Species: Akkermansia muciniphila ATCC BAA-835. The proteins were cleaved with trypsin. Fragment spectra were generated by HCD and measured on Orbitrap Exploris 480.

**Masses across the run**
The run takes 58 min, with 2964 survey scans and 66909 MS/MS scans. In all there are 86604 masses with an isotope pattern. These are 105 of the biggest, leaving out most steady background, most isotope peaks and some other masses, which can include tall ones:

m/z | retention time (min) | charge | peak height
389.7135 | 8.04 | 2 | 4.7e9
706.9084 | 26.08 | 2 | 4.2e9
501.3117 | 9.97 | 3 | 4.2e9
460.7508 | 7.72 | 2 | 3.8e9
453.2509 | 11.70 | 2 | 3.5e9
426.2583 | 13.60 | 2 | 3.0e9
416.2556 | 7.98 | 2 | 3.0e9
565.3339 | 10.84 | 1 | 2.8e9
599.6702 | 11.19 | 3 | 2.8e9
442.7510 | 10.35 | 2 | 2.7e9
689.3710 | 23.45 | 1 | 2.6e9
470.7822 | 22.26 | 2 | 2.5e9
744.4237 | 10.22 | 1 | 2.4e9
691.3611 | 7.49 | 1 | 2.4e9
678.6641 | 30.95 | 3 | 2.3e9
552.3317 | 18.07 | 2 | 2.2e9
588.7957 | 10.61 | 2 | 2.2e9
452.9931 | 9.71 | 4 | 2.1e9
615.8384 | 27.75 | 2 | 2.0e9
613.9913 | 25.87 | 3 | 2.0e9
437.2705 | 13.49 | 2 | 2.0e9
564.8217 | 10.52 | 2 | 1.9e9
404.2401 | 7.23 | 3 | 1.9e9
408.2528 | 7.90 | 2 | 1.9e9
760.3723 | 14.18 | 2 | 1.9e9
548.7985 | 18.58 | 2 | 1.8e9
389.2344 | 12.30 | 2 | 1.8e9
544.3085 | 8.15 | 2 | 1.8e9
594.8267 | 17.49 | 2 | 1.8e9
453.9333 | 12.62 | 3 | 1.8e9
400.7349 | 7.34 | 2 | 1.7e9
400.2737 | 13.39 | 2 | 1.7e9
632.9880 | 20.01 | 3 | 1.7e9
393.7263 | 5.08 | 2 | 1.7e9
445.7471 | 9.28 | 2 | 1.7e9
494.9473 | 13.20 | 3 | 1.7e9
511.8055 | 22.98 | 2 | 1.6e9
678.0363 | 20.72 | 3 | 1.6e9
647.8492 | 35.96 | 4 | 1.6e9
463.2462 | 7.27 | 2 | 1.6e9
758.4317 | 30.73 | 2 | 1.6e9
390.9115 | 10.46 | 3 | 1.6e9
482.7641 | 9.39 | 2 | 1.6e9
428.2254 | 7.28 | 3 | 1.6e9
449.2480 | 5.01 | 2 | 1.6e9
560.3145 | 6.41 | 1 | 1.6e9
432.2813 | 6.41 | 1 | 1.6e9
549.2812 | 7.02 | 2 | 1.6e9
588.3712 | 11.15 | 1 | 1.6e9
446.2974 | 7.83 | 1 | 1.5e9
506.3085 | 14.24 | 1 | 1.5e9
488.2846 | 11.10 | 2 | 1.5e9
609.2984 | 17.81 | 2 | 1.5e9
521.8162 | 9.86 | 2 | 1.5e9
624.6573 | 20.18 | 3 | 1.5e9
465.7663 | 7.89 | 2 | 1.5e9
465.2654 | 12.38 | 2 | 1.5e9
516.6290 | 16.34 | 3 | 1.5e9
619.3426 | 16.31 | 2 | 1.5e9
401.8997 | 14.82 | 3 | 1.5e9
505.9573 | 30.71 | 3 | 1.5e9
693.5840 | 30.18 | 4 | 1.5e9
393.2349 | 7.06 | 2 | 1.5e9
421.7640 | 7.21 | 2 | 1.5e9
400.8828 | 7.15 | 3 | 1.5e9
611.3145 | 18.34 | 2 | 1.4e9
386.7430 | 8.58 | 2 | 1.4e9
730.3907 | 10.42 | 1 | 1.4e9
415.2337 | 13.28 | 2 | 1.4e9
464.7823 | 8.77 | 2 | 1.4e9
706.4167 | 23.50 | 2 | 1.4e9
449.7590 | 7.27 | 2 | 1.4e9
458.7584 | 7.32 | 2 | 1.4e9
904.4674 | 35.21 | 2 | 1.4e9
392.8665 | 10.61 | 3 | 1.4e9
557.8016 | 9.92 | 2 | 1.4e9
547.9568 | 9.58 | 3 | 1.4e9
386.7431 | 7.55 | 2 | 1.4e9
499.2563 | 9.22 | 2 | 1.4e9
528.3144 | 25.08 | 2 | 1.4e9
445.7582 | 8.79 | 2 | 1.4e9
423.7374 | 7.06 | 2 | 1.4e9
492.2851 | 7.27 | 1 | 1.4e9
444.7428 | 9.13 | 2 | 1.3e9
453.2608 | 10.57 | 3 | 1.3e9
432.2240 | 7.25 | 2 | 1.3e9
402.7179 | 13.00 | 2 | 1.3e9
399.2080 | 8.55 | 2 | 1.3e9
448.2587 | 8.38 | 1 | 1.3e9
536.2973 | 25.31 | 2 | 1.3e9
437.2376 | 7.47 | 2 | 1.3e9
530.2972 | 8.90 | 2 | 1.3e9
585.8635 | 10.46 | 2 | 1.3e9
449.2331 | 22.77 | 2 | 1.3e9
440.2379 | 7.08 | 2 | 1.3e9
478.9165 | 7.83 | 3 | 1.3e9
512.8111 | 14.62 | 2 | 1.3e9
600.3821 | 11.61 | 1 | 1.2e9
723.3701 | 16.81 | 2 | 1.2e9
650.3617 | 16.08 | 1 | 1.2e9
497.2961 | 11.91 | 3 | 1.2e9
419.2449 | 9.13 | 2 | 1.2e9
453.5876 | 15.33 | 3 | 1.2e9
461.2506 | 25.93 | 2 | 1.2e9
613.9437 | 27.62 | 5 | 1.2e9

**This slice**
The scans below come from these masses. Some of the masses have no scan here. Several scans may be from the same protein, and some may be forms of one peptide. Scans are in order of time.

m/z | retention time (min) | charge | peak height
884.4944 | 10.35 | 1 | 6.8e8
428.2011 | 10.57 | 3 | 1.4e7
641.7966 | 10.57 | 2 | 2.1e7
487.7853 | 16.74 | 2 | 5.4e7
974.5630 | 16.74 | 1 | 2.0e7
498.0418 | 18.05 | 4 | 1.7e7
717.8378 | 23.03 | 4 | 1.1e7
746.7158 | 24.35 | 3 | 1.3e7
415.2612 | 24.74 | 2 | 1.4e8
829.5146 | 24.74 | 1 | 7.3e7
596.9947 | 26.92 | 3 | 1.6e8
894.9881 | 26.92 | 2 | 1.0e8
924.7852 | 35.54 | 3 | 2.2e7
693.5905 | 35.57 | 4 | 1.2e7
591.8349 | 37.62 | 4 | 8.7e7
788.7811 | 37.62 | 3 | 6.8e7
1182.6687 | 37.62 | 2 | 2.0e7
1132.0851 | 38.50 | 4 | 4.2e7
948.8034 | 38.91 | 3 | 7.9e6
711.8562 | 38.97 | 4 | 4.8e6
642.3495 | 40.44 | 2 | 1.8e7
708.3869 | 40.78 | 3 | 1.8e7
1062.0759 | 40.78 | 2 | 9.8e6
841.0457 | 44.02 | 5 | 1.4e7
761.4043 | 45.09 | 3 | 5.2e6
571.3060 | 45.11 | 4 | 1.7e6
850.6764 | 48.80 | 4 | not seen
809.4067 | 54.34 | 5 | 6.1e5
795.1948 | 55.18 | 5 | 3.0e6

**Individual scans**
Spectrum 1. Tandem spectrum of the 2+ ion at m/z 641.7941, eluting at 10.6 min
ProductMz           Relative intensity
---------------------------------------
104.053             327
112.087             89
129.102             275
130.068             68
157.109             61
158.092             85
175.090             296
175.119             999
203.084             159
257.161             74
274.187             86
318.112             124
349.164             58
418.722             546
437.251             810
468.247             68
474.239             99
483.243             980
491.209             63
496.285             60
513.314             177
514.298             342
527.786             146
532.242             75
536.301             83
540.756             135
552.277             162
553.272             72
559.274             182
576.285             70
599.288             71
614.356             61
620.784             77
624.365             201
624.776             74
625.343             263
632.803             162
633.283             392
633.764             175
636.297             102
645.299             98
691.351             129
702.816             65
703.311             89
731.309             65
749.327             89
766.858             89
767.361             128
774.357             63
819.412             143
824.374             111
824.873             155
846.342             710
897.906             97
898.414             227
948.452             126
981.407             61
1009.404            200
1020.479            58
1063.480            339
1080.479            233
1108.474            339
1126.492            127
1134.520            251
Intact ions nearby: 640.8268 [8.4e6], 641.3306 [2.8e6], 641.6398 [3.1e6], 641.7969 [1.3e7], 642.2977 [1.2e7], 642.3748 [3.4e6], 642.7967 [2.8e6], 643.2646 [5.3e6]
Possible peptides:
  MADEQRDYVR - 99%
Fragment annotation:
104.053 → immonium M
112.087 → immonium R-17
157.109 → y1-18
158.092 → y1-17
175.090 → a2
175.119 → y1
203.084 → b2
257.161 → y2-17
274.187 → y2
318.112 → b3
418.722 → y6^2+
437.251 → y3
474.239 → y7-18^2+
483.243 → y7^2+
532.242 → y8-17^2+
540.756 → y8^2+
552.277 → y4
633.283 → parent-17^2+
691.351 → y5-17
731.309 → b6
819.412 → y6-17
846.342 → b7
948.452 → y7-17
981.407 → a8
1009.404 → b8
1063.480 → y8-17
1080.479 → a9
1108.474 → b9
1134.520 → y9-17

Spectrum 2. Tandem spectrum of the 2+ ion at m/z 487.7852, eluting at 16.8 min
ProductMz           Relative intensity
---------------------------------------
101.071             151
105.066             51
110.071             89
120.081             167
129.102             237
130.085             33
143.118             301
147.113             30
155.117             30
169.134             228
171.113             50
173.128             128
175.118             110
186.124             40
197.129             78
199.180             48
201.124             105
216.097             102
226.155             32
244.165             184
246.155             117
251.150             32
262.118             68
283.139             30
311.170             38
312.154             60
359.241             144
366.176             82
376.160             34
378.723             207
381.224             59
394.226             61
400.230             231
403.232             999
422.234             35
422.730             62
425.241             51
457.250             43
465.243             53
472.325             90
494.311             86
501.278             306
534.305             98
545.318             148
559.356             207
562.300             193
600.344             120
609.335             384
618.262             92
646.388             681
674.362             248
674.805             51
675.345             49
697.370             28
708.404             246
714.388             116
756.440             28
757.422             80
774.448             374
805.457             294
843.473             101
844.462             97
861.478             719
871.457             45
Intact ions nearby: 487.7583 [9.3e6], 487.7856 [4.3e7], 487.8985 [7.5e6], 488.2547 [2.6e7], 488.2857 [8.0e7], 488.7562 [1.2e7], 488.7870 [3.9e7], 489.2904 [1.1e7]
Possible peptides:
  ISQSSLIAR - 99%
Fragment annotation:
101.071 → immonium Q
173.128 → a2
175.118 → y1
201.124 → b2
246.155 → y2
311.170 → b3-18
312.154 → b3-17
359.241 → y3
378.723 → y7-18^2+
422.234 → y8-18^2+
422.730 → y8-17^2+
472.325 → y4
559.356 → y5
646.388 → y6
756.440 → y7-18
757.422 → y7-17
774.448 → y7
843.473 → y8-18
861.478 → y8
Further peaks fit a co-eluting peptide: GIPVDIHPK, charge 2, m/z 488.29; its peaks: y1 147.113, b2 171.113, y2 244.165, y3 381.224, y4 494.311, y5 609.335, y6 708.404, y7 805.457

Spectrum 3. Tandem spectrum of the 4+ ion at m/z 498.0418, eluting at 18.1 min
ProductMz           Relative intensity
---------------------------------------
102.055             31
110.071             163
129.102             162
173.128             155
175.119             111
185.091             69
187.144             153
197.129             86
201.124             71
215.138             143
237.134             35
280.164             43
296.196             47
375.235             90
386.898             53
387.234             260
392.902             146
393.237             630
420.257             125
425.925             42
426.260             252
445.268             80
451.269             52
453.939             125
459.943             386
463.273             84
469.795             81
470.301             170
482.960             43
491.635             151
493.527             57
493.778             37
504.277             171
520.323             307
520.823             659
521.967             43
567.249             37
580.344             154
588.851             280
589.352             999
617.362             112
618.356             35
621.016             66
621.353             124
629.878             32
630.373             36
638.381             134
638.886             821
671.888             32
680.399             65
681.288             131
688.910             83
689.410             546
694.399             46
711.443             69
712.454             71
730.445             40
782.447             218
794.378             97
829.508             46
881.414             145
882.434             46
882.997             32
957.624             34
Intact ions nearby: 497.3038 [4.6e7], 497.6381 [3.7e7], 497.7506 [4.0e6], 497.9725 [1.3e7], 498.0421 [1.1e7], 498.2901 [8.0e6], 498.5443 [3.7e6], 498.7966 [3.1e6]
Possible peptides:
  KPSIPDEHKKVLLESLR - 99%
Fragment annotation:
102.055 → immonium E
110.071 → immonium H
175.119 → y1
375.235 → y3
451.269 → y11^3+
470.301 → y8-18^2+
504.277 → y4
521.967 → y13^3+
617.362 → y5
621.016 → y16^3+
621.353 → b11-18^2+
730.445 → y6
782.447 → y13^2+
829.508 → y7

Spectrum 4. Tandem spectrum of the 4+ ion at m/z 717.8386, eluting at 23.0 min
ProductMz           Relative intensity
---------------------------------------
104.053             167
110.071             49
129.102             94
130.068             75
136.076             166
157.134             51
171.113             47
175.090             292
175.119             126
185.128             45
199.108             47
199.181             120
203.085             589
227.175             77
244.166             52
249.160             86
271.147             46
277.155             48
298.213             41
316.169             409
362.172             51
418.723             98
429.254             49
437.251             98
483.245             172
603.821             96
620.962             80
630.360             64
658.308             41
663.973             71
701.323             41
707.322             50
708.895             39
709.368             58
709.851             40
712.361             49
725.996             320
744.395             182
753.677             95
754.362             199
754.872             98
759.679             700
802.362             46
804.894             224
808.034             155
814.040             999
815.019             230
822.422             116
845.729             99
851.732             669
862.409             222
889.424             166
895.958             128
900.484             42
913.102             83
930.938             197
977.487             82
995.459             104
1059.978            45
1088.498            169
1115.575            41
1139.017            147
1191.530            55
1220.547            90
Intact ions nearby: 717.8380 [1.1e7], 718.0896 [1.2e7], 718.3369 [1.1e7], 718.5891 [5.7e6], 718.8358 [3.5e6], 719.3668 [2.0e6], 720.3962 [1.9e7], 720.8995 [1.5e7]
Relative to scan 1, this peptide measures about 1585.75 Da heavier. Shared peaks include that scan's b2, y1, y3, y6^2+ and y7^2+.
Possible peptides:
  MAILYTGEEHDTPKMADEQRDYVR - 99%
Fragment annotation:
104.053 → immonium M
110.071 → immonium H
136.076 → immonium Y
157.134 → int. AI-28
171.113 → int. TP-28
175.090 → a2
175.119 → y1
185.128 → int. AI
199.108 → int. TP
199.181 → int. IL-28
203.085 → b2
227.175 → int. IL
249.160 → int. LY-28
277.155 → int. LY
298.213 → int. AIL
316.169 → b3
418.723 → y6^2+
429.254 → b4
437.251 → y3
483.245 → y7^2+
620.962 → y15^3+
663.973 → y16^3+
725.996 → y18^3+
759.679 → y19^3+
804.894 → y13^2+
814.040 → y20^3+
851.732 → y21^3+
862.409 → y14^2+
889.424 → y22^3+
913.102 → y23^3+
930.938 → y15^2+
995.459 → y16^2+
1059.978 → y17^2+
1088.498 → y18^2+
1139.017 → y19^2+
1220.547 → y20^2+

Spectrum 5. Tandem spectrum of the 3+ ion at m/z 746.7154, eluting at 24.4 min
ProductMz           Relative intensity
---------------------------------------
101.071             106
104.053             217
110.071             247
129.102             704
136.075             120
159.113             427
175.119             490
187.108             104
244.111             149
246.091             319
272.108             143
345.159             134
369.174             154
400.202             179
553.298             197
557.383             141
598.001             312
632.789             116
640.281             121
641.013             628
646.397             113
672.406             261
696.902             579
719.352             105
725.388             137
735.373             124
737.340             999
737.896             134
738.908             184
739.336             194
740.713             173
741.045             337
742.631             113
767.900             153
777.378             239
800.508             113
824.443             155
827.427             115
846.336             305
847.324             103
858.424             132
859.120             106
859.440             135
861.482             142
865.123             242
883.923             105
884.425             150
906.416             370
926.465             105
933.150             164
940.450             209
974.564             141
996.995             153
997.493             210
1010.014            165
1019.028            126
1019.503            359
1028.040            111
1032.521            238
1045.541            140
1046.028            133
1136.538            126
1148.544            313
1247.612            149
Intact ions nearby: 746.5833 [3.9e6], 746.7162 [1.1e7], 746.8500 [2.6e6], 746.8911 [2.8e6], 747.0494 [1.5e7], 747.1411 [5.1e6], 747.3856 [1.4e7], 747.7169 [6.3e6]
Compared with scan 2, the neutral mass is about 1263.57 Da heavier. Shared peaks include that scan's y1, y6 and y8.
Possible peptides:
  MADEQRDYVRISQSSLIAR - 90%
Fragment annotation:
101.071 → immonium Q
104.053 → immonium M
136.075 → immonium Y
175.119 → y1
632.789 → b10^2+
641.013 → y16^3+
646.397 → y6
696.902 → y12^2+
740.713 → parent-18^3+
741.045 → parent-17^3+
846.336 → b7
861.482 → y8
883.923 → b15^2+
884.425 → b15^2+ iso1
940.450 → b16^2+
974.564 → y9
996.995 → b17^2+
997.493 → b17^2+ iso1
1010.014 → y17-17^2+
1032.521 → b18^2+
1045.541 → y18-17^2+

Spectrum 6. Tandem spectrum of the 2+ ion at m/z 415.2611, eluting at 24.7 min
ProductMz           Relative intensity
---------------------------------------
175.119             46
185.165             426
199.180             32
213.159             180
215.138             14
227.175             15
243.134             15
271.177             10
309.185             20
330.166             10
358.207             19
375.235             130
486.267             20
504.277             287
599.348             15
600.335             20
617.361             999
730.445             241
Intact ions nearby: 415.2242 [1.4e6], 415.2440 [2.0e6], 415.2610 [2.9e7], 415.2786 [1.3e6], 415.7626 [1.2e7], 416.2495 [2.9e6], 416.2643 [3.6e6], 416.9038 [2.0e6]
Relative to scan 3, this peptide measures about 1159.63 Da lighter. Recurring here: scan 3's y1, y3, y4, y5 and y6.
Possible peptides:
  VLLESLR - 99%
Fragment annotation:
175.119 → y1
185.165 → a2
199.180 → int. LL-28
213.159 → b2
215.138 → int. LE-28
227.175 → int. LL
243.134 → int. LE
271.177 → y2-17
309.185 → y5^2+
330.166 → int. LES
358.207 → y3-17
375.235 → y3
486.267 → y4-18
504.277 → y4
599.348 → y5-18
600.335 → y5-17
617.361 → y5
730.445 → y6

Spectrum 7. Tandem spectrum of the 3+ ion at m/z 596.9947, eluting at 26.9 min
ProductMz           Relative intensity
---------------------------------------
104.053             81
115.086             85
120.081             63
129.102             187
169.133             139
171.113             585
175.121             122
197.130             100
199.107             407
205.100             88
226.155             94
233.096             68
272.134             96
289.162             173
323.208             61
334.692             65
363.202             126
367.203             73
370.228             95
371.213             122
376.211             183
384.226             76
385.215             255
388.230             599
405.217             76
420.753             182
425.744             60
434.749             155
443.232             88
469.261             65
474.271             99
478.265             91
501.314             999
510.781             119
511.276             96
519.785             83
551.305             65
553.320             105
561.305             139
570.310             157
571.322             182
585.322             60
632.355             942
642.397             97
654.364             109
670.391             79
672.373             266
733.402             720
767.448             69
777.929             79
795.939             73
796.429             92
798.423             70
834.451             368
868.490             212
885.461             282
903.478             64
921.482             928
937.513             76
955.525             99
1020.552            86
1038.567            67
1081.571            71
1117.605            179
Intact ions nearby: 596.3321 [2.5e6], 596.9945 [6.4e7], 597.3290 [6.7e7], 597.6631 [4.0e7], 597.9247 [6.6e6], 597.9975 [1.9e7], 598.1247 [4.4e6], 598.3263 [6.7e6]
Possible peptides:
  TPPKFTPVSTTMLVNR - 99%
Fragment annotation:
104.053 → immonium M
120.081 → immonium F
169.133 → int. PV-28
171.113 → a2
175.121 → y1
197.130 → int. PV
199.107 → b2
205.100 → int. TM-28
226.155 → int. PK
233.096 → int. TM
272.134 → y2-17
289.162 → y2
323.208 → int. PPK
367.203 → y6^2+
376.211 → b7-18^2+
385.215 → b7^2+
388.230 → y3
425.744 → b8-18^2+
434.749 → b8^2+
469.261 → b9-18^2+
474.271 → int. PKFT
478.265 → b9^2+
501.314 → y4
510.781 → y9^2+
519.785 → b10-18^2+
553.320 → b5-18
570.310 → b11-18^2+
571.322 → b5
632.355 → y5
654.364 → b6-18
670.391 → int. PKFTPV
672.373 → b6
733.402 → y6
795.939 → y14^2+
834.451 → y7
868.490 → b8
903.478 → y8-18
921.482 → y8
937.513 → b9-18
955.525 → b9
1020.552 → y9
1038.567 → b10-18
1117.605 → y10

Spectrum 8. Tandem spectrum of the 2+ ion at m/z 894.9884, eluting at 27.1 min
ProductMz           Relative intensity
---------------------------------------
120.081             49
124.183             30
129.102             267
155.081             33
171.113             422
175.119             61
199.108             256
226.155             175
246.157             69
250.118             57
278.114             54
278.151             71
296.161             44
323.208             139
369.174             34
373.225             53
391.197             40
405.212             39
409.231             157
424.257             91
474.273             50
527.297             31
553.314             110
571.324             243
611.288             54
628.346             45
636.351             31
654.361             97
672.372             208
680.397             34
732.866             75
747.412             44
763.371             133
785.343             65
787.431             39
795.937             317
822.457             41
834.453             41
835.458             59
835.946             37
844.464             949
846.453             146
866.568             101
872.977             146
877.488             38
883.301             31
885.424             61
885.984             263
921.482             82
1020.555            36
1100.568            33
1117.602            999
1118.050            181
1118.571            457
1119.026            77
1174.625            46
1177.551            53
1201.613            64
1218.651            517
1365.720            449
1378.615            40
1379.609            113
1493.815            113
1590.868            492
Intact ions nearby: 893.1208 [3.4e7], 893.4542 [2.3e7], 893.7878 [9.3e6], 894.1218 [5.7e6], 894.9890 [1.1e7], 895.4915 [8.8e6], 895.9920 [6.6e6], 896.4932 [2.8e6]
Same neutral mass as scan 7, in a different charge state and at about the same time. Recurring here: that scan's b5, b6, y1, y7, y8, y9, y10 and y14^2+.
Possible peptides:
  TPPKFTPVSTTMLVNR - 99%
Fragment annotation:
120.081 → immonium F
171.113 → a2
175.119 → y1
199.108 → b2
226.155 → int. PK
278.151 → b3-18
296.161 → b3
323.208 → int. PPK
373.225 → int. PKF
424.257 → b4
474.273 → int. PKFT
553.314 → b5-18
571.324 → b5
654.361 → b6-18
672.372 → b6
747.412 → y13^2+
787.431 → y14-17^2+
795.937 → y14^2+
834.453 → y7
835.458 → y15-18^2+
835.946 → y15-17^2+
844.464 → y15^2+
885.984 → parent-18^2+
921.482 → y8
1020.555 → y9
1100.568 → y10-17
1117.602 → y10
1218.651 → y11
1365.720 → y12
1493.815 → y13
1590.868 → y14

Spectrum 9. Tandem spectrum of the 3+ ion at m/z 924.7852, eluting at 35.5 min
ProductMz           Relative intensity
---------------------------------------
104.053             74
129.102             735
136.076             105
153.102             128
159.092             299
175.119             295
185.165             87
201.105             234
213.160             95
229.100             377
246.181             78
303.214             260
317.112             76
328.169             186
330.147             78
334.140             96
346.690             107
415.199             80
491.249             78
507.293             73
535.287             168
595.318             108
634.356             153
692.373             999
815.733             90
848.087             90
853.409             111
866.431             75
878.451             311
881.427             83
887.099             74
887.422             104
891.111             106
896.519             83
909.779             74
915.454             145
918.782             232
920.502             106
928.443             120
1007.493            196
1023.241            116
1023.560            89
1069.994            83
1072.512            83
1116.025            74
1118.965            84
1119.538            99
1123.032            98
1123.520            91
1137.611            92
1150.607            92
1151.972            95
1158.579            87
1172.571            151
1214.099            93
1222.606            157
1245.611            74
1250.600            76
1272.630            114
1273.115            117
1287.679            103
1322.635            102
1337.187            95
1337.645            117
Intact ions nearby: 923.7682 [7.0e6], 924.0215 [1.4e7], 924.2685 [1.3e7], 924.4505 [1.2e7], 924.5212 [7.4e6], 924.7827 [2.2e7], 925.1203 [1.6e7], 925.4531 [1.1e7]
Possible peptides:
  KGSYVVN(-17.03)CAITPM(+15.99)VSLCEWPYEKR - 35%
Fragment annotation:
104.053 → immonium M
136.076 → immonium Y
159.092 → immonium W
175.119 → y1
303.214 → y2
346.690 → y5^2+
507.293 → a5
535.287 → b5
595.318 → y4
634.356 → b6
692.373 → y5
878.451 → y6
918.782 → parent-18^3+
1007.493 → y7
1069.994 → y18^2+
1250.600 → y21^2+

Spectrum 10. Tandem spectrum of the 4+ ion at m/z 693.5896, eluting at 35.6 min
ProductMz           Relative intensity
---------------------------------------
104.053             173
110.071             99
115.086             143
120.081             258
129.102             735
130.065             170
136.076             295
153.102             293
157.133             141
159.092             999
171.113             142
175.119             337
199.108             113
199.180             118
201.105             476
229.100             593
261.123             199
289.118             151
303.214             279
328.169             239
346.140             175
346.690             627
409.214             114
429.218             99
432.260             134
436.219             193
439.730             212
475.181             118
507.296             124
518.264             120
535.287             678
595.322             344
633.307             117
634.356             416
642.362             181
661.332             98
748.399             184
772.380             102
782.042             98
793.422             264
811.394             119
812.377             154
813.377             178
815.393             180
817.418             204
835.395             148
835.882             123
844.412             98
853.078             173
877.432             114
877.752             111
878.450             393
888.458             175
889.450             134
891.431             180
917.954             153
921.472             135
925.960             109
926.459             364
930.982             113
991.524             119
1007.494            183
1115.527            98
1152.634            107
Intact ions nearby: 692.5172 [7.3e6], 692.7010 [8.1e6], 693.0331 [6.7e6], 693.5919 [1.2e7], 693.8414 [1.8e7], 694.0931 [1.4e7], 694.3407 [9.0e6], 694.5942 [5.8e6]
Possible peptides:
  KGSYVVNCAIT(-18.01)PM(+15.99)VSLCEWPYEKR - 50%
  KGSYVVNCAITPM(+15.99)VS(-18.01)LCEWPYEKR - 30%
These differ only in where the modification sits.
Fragment annotation for the leading candidate:
104.053 → immonium M
136.076 → immonium Y
159.092 → immonium W
175.119 → y1
303.214 → y2
346.690 → y5^2+
432.260 → y3
436.219 → b4
439.730 → y6^2+
507.296 → a5
518.264 → b10^2+
535.287 → b5
595.322 → y4
634.356 → b6
748.399 → b7
878.450 → y6
1007.494 → y7

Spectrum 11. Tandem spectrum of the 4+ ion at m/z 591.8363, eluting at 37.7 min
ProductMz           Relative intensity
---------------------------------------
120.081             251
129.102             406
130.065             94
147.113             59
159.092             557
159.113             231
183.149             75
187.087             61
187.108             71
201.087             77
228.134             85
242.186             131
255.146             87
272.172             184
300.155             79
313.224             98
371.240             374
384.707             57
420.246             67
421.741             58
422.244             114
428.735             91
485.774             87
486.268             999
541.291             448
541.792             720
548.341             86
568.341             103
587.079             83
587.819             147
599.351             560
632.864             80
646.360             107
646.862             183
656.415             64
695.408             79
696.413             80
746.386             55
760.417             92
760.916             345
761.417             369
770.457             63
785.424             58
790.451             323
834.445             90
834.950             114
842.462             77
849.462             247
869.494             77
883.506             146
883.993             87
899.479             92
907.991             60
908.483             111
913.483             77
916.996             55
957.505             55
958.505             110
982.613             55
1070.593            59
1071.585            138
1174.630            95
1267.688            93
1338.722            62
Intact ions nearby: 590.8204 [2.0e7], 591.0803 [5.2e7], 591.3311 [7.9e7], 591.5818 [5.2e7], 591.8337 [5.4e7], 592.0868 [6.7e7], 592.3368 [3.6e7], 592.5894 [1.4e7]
Possible peptides:
  IKAPSAVPLRVDFAGGWLDVPR - 99%
Fragment annotation:
120.081 → immonium F
159.092 → immonium W
242.186 → b2
255.146 → y2-17
272.172 → y2
313.224 → b3
371.240 → y3
384.707 → y6-17^2+
486.268 → y4
568.341 → b6
599.351 → y5
785.424 → y6
790.451 → b16^2+
842.462 → y7
849.462 → y15^2+
899.479 → y8
Further peaks fit a co-eluting peptide: LRSDRDLPQPILDFFKTATK, charge 4, m/z 591.08; its peaks: y1 147.113, y4 420.246, y5 548.341, y6 695.408, y8 957.505, y9 1070.593

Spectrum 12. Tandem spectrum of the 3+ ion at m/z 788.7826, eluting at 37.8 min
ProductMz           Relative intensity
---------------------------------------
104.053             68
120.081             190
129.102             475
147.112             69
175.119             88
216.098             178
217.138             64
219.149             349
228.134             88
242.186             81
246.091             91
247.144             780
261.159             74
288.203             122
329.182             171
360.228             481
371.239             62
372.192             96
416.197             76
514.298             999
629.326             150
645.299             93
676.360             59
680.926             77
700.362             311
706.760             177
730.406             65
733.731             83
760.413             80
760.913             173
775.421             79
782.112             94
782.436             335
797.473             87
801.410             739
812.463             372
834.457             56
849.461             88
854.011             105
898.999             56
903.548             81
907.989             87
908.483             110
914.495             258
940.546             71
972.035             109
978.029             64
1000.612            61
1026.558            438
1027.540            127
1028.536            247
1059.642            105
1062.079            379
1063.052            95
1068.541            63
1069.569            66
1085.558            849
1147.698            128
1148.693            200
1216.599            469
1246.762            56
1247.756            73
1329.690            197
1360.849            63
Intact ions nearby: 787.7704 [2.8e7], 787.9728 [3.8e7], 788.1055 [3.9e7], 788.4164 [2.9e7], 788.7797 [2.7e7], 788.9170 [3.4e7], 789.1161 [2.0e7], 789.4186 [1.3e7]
Same neutral mass as scan 11, at another charge and at about the same time. Recurring here: that scan's b2, y3 and y15^2+.
Possible peptides:
  IKAPSAVPLRVDFAGGWLDVPR - 90%
Fragment annotation:
120.081 → immonium F
175.119 → y1
242.186 → b2
371.239 → y3
849.461 → y15^2+
898.999 → y16^2+
978.029 → y18^2+
1026.558 → y19^2+
1062.079 → y20^2+
1247.756 → b12

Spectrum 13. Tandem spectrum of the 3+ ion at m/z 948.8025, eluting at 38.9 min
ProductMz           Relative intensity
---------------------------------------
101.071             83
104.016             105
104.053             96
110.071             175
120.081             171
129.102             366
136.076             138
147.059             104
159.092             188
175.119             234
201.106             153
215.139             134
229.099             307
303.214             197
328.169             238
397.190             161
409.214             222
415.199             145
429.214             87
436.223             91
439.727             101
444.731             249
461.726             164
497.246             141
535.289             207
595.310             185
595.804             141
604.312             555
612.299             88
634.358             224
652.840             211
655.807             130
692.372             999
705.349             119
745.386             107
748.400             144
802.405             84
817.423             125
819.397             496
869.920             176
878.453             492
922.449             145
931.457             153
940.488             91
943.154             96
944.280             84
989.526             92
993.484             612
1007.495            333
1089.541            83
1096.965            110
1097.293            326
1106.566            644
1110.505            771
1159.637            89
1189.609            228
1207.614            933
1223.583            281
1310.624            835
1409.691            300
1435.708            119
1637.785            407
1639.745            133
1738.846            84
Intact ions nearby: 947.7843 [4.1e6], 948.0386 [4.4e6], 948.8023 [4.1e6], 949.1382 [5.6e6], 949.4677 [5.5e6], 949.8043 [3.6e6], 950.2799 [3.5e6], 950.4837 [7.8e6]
Possible peptides:
  KGSYVVNC(+71.04)AITPMVSLCEWPYEKR - 90%
Fragment annotation:
104.053 → immonium M
136.076 → immonium Y
159.092 → immonium W
175.119 → y1
201.106 → int. PM-28
215.139 → int. IT
229.099 → int. PM
303.214 → y2
328.169 → int. PMV
415.199 → int. PMVS
429.214 → int. TPMV
436.223 → b4
439.727 → y6^2+
461.726 → b8^2+
497.246 → b9^2+
535.289 → b5
595.804 → b11-17^2+
604.312 → b11^2+
612.299 → y9^2+
634.358 → b6
652.840 → b12^2+
692.372 → y5
705.349 → y11^2+
748.400 → b7
802.405 → b15-18^2+
819.397 → y13^2+
869.920 → y14^2+
878.453 → y6
922.449 → b8
993.484 → b9
1007.495 → y7
1089.541 → b10-17
1106.566 → b10
1110.505 → y8
1189.609 → b11-18
1207.614 → b11
1223.583 → y9
1310.624 → y10
1409.691 → y11
1435.708 → b13
1637.785 → y13
1738.846 → y14

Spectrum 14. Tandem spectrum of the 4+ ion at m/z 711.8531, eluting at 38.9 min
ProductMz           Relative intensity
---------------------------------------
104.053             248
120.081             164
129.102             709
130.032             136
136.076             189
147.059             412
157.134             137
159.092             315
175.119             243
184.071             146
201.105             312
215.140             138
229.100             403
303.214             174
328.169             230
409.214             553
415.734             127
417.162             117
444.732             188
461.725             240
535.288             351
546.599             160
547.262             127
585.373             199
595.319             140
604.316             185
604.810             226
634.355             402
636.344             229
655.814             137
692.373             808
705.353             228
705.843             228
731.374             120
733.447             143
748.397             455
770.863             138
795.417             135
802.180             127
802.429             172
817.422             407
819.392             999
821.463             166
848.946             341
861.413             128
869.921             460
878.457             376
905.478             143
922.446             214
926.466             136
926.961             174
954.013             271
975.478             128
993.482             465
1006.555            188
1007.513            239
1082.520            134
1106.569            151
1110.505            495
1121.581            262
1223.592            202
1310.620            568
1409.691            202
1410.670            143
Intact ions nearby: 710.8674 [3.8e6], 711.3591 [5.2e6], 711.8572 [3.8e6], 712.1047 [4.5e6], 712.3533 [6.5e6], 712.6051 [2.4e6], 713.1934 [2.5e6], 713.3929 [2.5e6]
Same neutral mass as scan 13, at another charge and at about the same time. Shared peaks include scan 13's y6, y8, y9, y10, y11, y11^2+, y13^2+ and y14^2+.
Possible peptides:
  KGSYVVNC(+71.04)AITPMVSLCEWPYEKR - 90%
Fragment annotation:
104.053 → immonium M
136.076 → immonium Y
159.092 → immonium W
175.119 → y1
201.105 → int. PM-28
215.140 → int. IT
229.100 → int. PM
303.214 → y2
328.169 → int. PMV
461.725 → b8^2+
535.288 → b5
546.599 → y13^3+
595.319 → y4
604.316 → b11^2+
634.355 → b6
655.814 → y10^2+
692.373 → y5
705.353 → y11^2+
731.374 → b7-17
748.397 → b7
770.863 → y12^2+
819.392 → y13^2+
869.921 → y14^2+
878.457 → y6
922.446 → b8
926.466 → y15^2+
926.961 → y15^2+ iso1
975.478 → b9-18
993.482 → b9
1106.569 → b10
1110.505 → y8
1223.592 → y9
1310.620 → y10
1409.691 → y11

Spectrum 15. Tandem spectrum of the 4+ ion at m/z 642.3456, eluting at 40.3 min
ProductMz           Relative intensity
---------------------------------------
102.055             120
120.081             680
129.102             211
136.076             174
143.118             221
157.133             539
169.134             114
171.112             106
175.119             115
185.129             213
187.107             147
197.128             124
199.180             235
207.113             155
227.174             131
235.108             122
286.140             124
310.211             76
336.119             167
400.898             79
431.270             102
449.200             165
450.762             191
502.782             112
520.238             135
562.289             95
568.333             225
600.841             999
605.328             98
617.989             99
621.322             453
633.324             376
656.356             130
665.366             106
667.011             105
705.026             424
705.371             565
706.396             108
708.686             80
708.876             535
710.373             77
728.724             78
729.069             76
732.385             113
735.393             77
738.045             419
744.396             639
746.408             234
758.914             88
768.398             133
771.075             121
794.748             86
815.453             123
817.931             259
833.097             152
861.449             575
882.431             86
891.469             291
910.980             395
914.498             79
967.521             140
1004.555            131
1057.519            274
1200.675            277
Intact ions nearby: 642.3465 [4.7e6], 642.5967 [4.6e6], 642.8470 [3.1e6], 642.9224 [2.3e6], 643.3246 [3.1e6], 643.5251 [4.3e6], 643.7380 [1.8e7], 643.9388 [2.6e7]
Possible peptides:
  ALGDYLIVSFASEPVLWHHKQR - 99%
Fragment annotation:
102.055 → immonium E
120.081 → immonium F
136.076 → immonium Y
143.118 → int. LG-28
157.133 → a2
169.134 → int. PV-28
171.112 → int. LG
175.119 → y1
185.129 → b2
187.107 → int. VS
197.128 → int. PV
199.180 → int. LI-28
207.113 → int. SF-28
227.174 → int. LI
235.108 → int. SF
286.140 → int. LGD
310.211 → int. PVL
336.119 → int. GDY
400.898 → y9^3+
431.270 → y3
449.200 → int. LGDY
502.782 → y7^2+
520.238 → b5
568.333 → y4
600.841 → y9^2+
605.328 → a6
633.324 → b6
656.356 → y10-18^2+
665.366 → y10^2+
708.876 → y11^2+
735.393 → y12-18^2+
744.396 → y12^2+
746.408 → b7
794.748 → y20^3+
817.931 → y13^2+
861.449 → y14^2+
891.469 → y6
910.980 → y15^2+
914.498 → b9-18
967.521 → y16^2+
1004.555 → y7
1200.675 → y9

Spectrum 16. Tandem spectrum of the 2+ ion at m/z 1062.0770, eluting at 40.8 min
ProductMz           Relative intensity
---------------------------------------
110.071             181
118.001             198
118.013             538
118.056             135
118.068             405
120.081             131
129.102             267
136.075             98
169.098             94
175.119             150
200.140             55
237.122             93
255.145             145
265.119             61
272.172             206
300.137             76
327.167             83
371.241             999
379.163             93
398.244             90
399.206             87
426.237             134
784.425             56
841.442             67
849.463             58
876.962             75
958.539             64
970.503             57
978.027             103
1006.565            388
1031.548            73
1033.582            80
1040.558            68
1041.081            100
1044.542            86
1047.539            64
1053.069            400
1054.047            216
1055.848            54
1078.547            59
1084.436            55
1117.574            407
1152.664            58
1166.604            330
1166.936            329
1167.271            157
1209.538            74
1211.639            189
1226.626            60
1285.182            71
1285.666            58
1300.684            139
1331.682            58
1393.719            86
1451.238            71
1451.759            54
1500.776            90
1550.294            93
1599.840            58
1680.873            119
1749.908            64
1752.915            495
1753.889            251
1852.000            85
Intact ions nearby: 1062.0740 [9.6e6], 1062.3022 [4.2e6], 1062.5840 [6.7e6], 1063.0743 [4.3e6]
Against scan 11, the neutral mass is about 241.18 Da lighter. Shared peaks include scan 11's y2, y3 and y15^2+. Moved by the same mass: that scan's b6 to 327.167 (b4 here).
Possible peptides:
  APSAVPLRVDFAGGWLDVPR - 90%
Fragment annotation:
120.081 → immonium F
169.098 → b2
175.119 → y1
255.145 → y2-17
272.172 → y2
327.167 → b4
371.241 → y3
398.244 → a5
426.237 → b5
849.463 → y15^2+
876.962 → b17^2+
970.503 → y9
978.027 → y18^2+
1006.565 → b10
1053.069 → parent-18^2+
1117.574 → y10
1331.682 → y12
1680.873 → y15-17
1752.915 → b17
1852.000 → b18

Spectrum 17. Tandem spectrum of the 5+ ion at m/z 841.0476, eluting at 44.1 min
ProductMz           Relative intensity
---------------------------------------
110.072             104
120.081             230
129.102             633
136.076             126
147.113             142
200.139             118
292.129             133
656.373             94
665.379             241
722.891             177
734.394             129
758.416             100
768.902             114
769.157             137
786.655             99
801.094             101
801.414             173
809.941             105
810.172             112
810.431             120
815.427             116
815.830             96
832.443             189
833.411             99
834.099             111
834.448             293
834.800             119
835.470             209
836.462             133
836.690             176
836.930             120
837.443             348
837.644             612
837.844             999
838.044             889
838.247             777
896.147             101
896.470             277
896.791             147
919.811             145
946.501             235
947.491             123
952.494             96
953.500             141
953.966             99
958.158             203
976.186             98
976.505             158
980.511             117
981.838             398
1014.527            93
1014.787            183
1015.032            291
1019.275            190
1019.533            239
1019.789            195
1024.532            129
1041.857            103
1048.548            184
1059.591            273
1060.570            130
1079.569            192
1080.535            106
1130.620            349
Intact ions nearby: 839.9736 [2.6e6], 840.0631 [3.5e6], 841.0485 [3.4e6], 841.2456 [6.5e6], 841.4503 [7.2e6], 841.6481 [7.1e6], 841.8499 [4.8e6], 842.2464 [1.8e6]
Possible peptides: no reliable match

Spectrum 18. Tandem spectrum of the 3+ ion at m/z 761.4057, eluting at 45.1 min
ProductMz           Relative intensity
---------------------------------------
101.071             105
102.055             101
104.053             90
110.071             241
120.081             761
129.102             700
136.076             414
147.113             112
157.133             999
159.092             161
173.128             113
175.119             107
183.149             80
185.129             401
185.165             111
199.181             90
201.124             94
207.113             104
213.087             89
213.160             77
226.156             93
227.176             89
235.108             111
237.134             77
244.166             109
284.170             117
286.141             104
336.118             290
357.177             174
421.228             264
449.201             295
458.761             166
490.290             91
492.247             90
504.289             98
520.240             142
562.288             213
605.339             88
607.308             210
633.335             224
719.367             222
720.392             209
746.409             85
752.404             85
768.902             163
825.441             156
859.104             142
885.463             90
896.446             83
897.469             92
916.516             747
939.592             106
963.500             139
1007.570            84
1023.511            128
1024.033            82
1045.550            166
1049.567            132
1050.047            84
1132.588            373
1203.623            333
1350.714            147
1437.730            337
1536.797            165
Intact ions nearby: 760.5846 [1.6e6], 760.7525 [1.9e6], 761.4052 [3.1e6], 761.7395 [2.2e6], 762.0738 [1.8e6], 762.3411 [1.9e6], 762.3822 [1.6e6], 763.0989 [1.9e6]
Relative to scan 15, the neutral mass is about 284.16 Da lighter. Recurring here: scan 15's b2, b5 and b7. Shifted by that mass: that scan's y3 to 147.113 (y1 here), y4 to 284.170 (y2 here), y6 to 607.308 (y4 here), y7 to 720.392 (y5 here), y9 to 916.516 (y7 here).
Possible peptides:
  ALGDYLIVSFASEPVLWHHK - 99%
Fragment annotation:
102.055 → immonium E
110.071 → immonium H
120.081 → immonium F
129.102 → y1-18
136.076 → immonium Y
147.113 → y1
157.133 → a2
159.092 → immonium W
185.129 → b2
185.165 → int. IV-28
199.181 → int. LI-28
207.113 → int. SF-28
213.160 → int. IV
227.176 → int. LI
235.108 → int. SF
284.170 → y2
286.141 → int. LGD
336.118 → int. GDY
357.177 → b4
421.228 → y3
449.201 → int. LGDY
458.761 → y7^2+
492.247 → a5
520.240 → b5
607.308 → y4
719.367 → y12^2+
720.392 → y5
746.409 → b7
768.902 → y13^2+
825.441 → y14^2+
916.516 → y7
1045.550 → y8
1132.588 → y9
1203.623 → y10
1350.714 → y11
1437.730 → y12
1536.797 → y13

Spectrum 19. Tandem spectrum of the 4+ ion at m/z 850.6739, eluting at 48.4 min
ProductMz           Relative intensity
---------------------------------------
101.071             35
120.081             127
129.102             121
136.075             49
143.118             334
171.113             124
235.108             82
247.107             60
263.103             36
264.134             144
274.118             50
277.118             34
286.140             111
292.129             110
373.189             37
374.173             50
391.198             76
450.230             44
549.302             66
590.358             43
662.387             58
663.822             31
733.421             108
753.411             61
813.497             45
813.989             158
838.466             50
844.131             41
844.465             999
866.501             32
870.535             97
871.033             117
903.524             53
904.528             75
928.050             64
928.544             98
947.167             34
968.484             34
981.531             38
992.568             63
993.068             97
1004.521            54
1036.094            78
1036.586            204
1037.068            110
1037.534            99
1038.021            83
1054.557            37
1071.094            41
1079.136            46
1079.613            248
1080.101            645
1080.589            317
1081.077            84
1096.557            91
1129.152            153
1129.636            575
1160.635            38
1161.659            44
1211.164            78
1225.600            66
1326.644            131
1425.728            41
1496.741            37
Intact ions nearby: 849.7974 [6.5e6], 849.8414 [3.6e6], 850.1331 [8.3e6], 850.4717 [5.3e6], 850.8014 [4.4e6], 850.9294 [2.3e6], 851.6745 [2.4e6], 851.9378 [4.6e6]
Possible peptides:
  GLDFEEEFLQEKPDILAVTEDDLYSDIKK - 90%
Fragment annotation:
101.071 → immonium Q
120.081 → immonium F
129.102 → y1-18
136.075 → immonium Y
143.118 → a2
171.113 → b2
286.140 → b3
590.358 → y5
663.822 → y11^2+
753.411 → y6
866.501 → y7
981.531 → y8
1037.534 → b18^2+
1096.557 → y9
1225.600 → y10
1326.644 → y11
1425.728 → y12
1496.741 → y13
Further peaks fit a co-eluting peptide: QYVSSEDIPRVLSGLGIAIVSTSR, charge 3, m/z 849.79; its peaks: b2 292.129, b3 391.198, y4 450.230, y5 549.302, y6 662.387, y7 733.421, y9 903.524

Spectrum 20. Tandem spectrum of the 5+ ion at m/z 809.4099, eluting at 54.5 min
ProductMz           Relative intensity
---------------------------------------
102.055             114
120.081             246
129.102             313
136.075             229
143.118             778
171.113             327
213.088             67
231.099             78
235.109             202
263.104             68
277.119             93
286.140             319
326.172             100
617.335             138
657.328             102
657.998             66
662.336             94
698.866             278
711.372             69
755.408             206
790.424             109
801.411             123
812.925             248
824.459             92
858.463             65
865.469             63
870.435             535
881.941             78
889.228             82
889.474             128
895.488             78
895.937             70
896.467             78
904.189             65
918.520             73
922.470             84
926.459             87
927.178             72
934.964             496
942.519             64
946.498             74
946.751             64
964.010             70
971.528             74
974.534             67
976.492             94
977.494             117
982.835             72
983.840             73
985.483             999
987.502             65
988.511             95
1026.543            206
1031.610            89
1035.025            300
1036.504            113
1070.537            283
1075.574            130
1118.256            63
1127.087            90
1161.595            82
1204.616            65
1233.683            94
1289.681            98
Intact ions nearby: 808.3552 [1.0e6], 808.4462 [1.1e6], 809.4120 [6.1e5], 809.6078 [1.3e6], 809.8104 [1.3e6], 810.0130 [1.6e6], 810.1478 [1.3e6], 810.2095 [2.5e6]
Possible peptides:
  GLDFEEEFLQEKPDILAVTEDDLYSDIKKELC(+71.04)AR - 35%
Fragment annotation:
102.055 → immonium E
120.081 → immonium F
136.075 → immonium Y
143.118 → a2
171.113 → b2
213.088 → int. PD
231.099 → int. TE
235.109 → int. DF-28
263.104 → int. DF
277.119 → int. FE
286.140 → b3
326.172 → int. PDI
617.335 → y10^2+
657.328 → y16^3+
662.336 → y5
698.866 → y11^2+
755.408 → y12^2+
790.424 → y6
812.925 → y13^2+
870.435 → y14^2+
895.937 → b15^2+
918.520 → y7
926.459 → y15-17^2+
934.964 → y15^2+
976.492 → y16-18^2+
985.483 → y16^2+
988.511 → y25^3+
1031.610 → y8
1035.025 → y17^2+
1070.537 → y18^2+
1118.256 → y28^3+
1127.087 → y19^2+
1233.683 → y10
1289.681 → y22^2+

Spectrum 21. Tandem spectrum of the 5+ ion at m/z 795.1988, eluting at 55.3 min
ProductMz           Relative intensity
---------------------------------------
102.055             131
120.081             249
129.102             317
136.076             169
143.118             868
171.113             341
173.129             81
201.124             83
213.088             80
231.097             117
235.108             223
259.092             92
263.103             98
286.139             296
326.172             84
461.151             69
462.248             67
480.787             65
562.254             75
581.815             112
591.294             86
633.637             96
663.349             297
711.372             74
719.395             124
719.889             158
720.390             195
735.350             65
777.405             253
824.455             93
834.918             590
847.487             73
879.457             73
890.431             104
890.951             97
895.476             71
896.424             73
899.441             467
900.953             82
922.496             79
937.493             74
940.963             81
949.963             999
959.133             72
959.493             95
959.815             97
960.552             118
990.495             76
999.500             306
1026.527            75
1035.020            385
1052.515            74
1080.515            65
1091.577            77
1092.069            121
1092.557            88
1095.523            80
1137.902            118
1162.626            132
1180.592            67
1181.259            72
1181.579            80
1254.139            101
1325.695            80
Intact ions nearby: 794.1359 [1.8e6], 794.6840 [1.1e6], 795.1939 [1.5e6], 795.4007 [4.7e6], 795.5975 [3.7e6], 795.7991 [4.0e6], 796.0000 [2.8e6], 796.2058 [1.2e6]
Against scan 19, the neutral mass is about 572.29 Da heavier. Shared peaks include scan 19's b2 and b3. Moved by the same mass, divided by the ion's charge: that scan's y5 to 1162.626 (y10 here), y6 to 1325.695 (y11 here), y11^2+ to 949.963 (y16^2+ here).
Possible peptides:
  GLDFEEEFLQEKPDILAVTEDDLYSDIKKELCAR - 99%
Fragment annotation:
102.055 → immonium E
120.081 → immonium F
136.076 → immonium Y
143.118 → a2
171.113 → b2
173.129 → int. VT-28
201.124 → int. VT
213.088 → int. PD
231.097 → int. TE
235.108 → int. DF-28
259.092 → int. EE
263.103 → int. DF
286.139 → b3
326.172 → int. PDI
461.151 → int. TEDD
462.248 → y4
480.787 → y8^2+
562.254 → b5
581.815 → y10^2+
591.294 → y5
633.637 → y16^3+
663.349 → y11^2+
711.372 → y12-17^2+
719.395 → y6
719.889 → y12^2+
720.390 → y12^2+ iso1
777.405 → y13^2+
834.918 → y14^2+
847.487 → y7
890.431 → y15-18^2+
899.441 → y15^2+
940.963 → y16-18^2+
949.963 → y16^2+
990.495 → y17-18^2+
999.500 → y17^2+
1035.020 → y18^2+
1162.626 → y10
1180.592 → y30^3+
1254.139 → y22^2+
1325.695 → y11

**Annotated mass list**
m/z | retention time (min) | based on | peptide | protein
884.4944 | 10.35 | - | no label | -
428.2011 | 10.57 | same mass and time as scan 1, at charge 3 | MADEQRDYVR | Cytidyltransferase-related domain protein (B2ULM4)
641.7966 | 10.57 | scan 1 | MADEQRDYVR | Cytidyltransferase-related domain protein (B2ULM4)
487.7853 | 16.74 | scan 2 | ISQSSLIAR | Cytidyltransferase-related domain protein (B2ULM4)
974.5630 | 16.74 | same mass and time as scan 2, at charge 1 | ISQSSLIAR | Cytidyltransferase-related domain protein (B2ULM4)
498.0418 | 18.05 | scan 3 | KPSIPDEHKKVLLESLR | Cytidyltransferase-related domain protein (B2ULM4)
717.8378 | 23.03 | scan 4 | MAILYTGEEHDTPKMADEQRDYVR | Cytidyltransferase-related domain protein (B2ULM4)
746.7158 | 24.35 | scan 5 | MADEQRDYVRISQSSLIAR | Cytidyltransferase-related domain protein (B2ULM4)
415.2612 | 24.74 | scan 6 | VLLESLR | Cytidyltransferase-related domain protein (B2ULM4)
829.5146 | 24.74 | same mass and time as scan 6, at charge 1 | VLLESLR | Cytidyltransferase-related domain protein (B2ULM4)
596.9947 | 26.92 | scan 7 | TPPKFTPVSTTMLVNR | Cytidyltransferase-related domain protein (B2ULM4)
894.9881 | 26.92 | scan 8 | TPPKFTPVSTTMLVNR | Cytidyltransferase-related domain protein (B2ULM4)
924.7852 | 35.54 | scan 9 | KGSYVVN(-17.03)CAITPM(+15.99)VSLCEWPYEKR (only a guess) | Cytidyltransferase-related domain protein (B2ULM4), if the peptide is right
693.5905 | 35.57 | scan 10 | KGSYVVNCAIT(-18.01)PM(+15.99)VSLCEWPYEKR (uncertain) | Cytidyltransferase-related domain protein (B2ULM4), if the peptide is right
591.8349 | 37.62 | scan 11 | IKAPSAVPLRVDFAGGWLDVPR | Cytidyltransferase-related domain protein (B2ULM4)
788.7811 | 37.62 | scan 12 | IKAPSAVPLRVDFAGGWLDVPR | Cytidyltransferase-related domain protein (B2ULM4)
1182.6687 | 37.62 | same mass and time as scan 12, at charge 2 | IKAPSAVPLRVDFAGGWLDVPR | Cytidyltransferase-related domain protein (B2ULM4)
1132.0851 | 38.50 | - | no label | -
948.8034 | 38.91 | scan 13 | KGSYVVNC(+71.04)AITPMVSLCEWPYEKR | Cytidyltransferase-related domain protein (B2ULM4)
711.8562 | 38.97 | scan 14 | KGSYVVNC(+71.04)AITPMVSLCEWPYEKR | Cytidyltransferase-related domain protein (B2ULM4)
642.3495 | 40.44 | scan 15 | ALGDYLIVSFASEPVLWHHKQR | Cytidyltransferase-related domain protein (B2ULM4)
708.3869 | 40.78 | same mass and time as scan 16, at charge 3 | APSAVPLRVDFAGGWLDVPR | Cytidyltransferase-related domain protein (B2ULM4)
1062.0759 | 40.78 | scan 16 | APSAVPLRVDFAGGWLDVPR | Cytidyltransferase-related domain protein (B2ULM4)
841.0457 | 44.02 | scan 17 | no label | -
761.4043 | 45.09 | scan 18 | ALGDYLIVSFASEPVLWHHK | Cytidyltransferase-related domain protein (B2ULM4)
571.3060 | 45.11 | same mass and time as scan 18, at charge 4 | ALGDYLIVSFASEPVLWHHK | Cytidyltransferase-related domain protein (B2ULM4)
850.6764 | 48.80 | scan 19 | GLDFEEEFLQEKPDILAVTEDDLYSDIKK | Cytidyltransferase-related domain protein (B2ULM4)
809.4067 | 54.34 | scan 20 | GLDFEEEFLQEKPDILAVTEDDLYSDIKKELC(+71.04)AR (only a guess) | Cytidyltransferase-related domain protein (B2ULM4), if the peptide is right
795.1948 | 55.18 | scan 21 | GLDFEEEFLQEKPDILAVTEDDLYSDIKKELCAR | Cytidyltransferase-related domain protein (B2ULM4)

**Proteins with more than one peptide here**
- Scans 1, 2, 3, 4, 5, 6, 7, 8, 11, 12, 13, 14, 15, 16, 18, 19 and 21: 14 peptides of Cytidyltransferase-related domain protein (Amuc_1591, B2ULM4). These scans cover residues 26-64, 78-111, 122-159, 163-186 and 249-281 of its 363 residues. Scans 9, 10 and 20 may belong here too.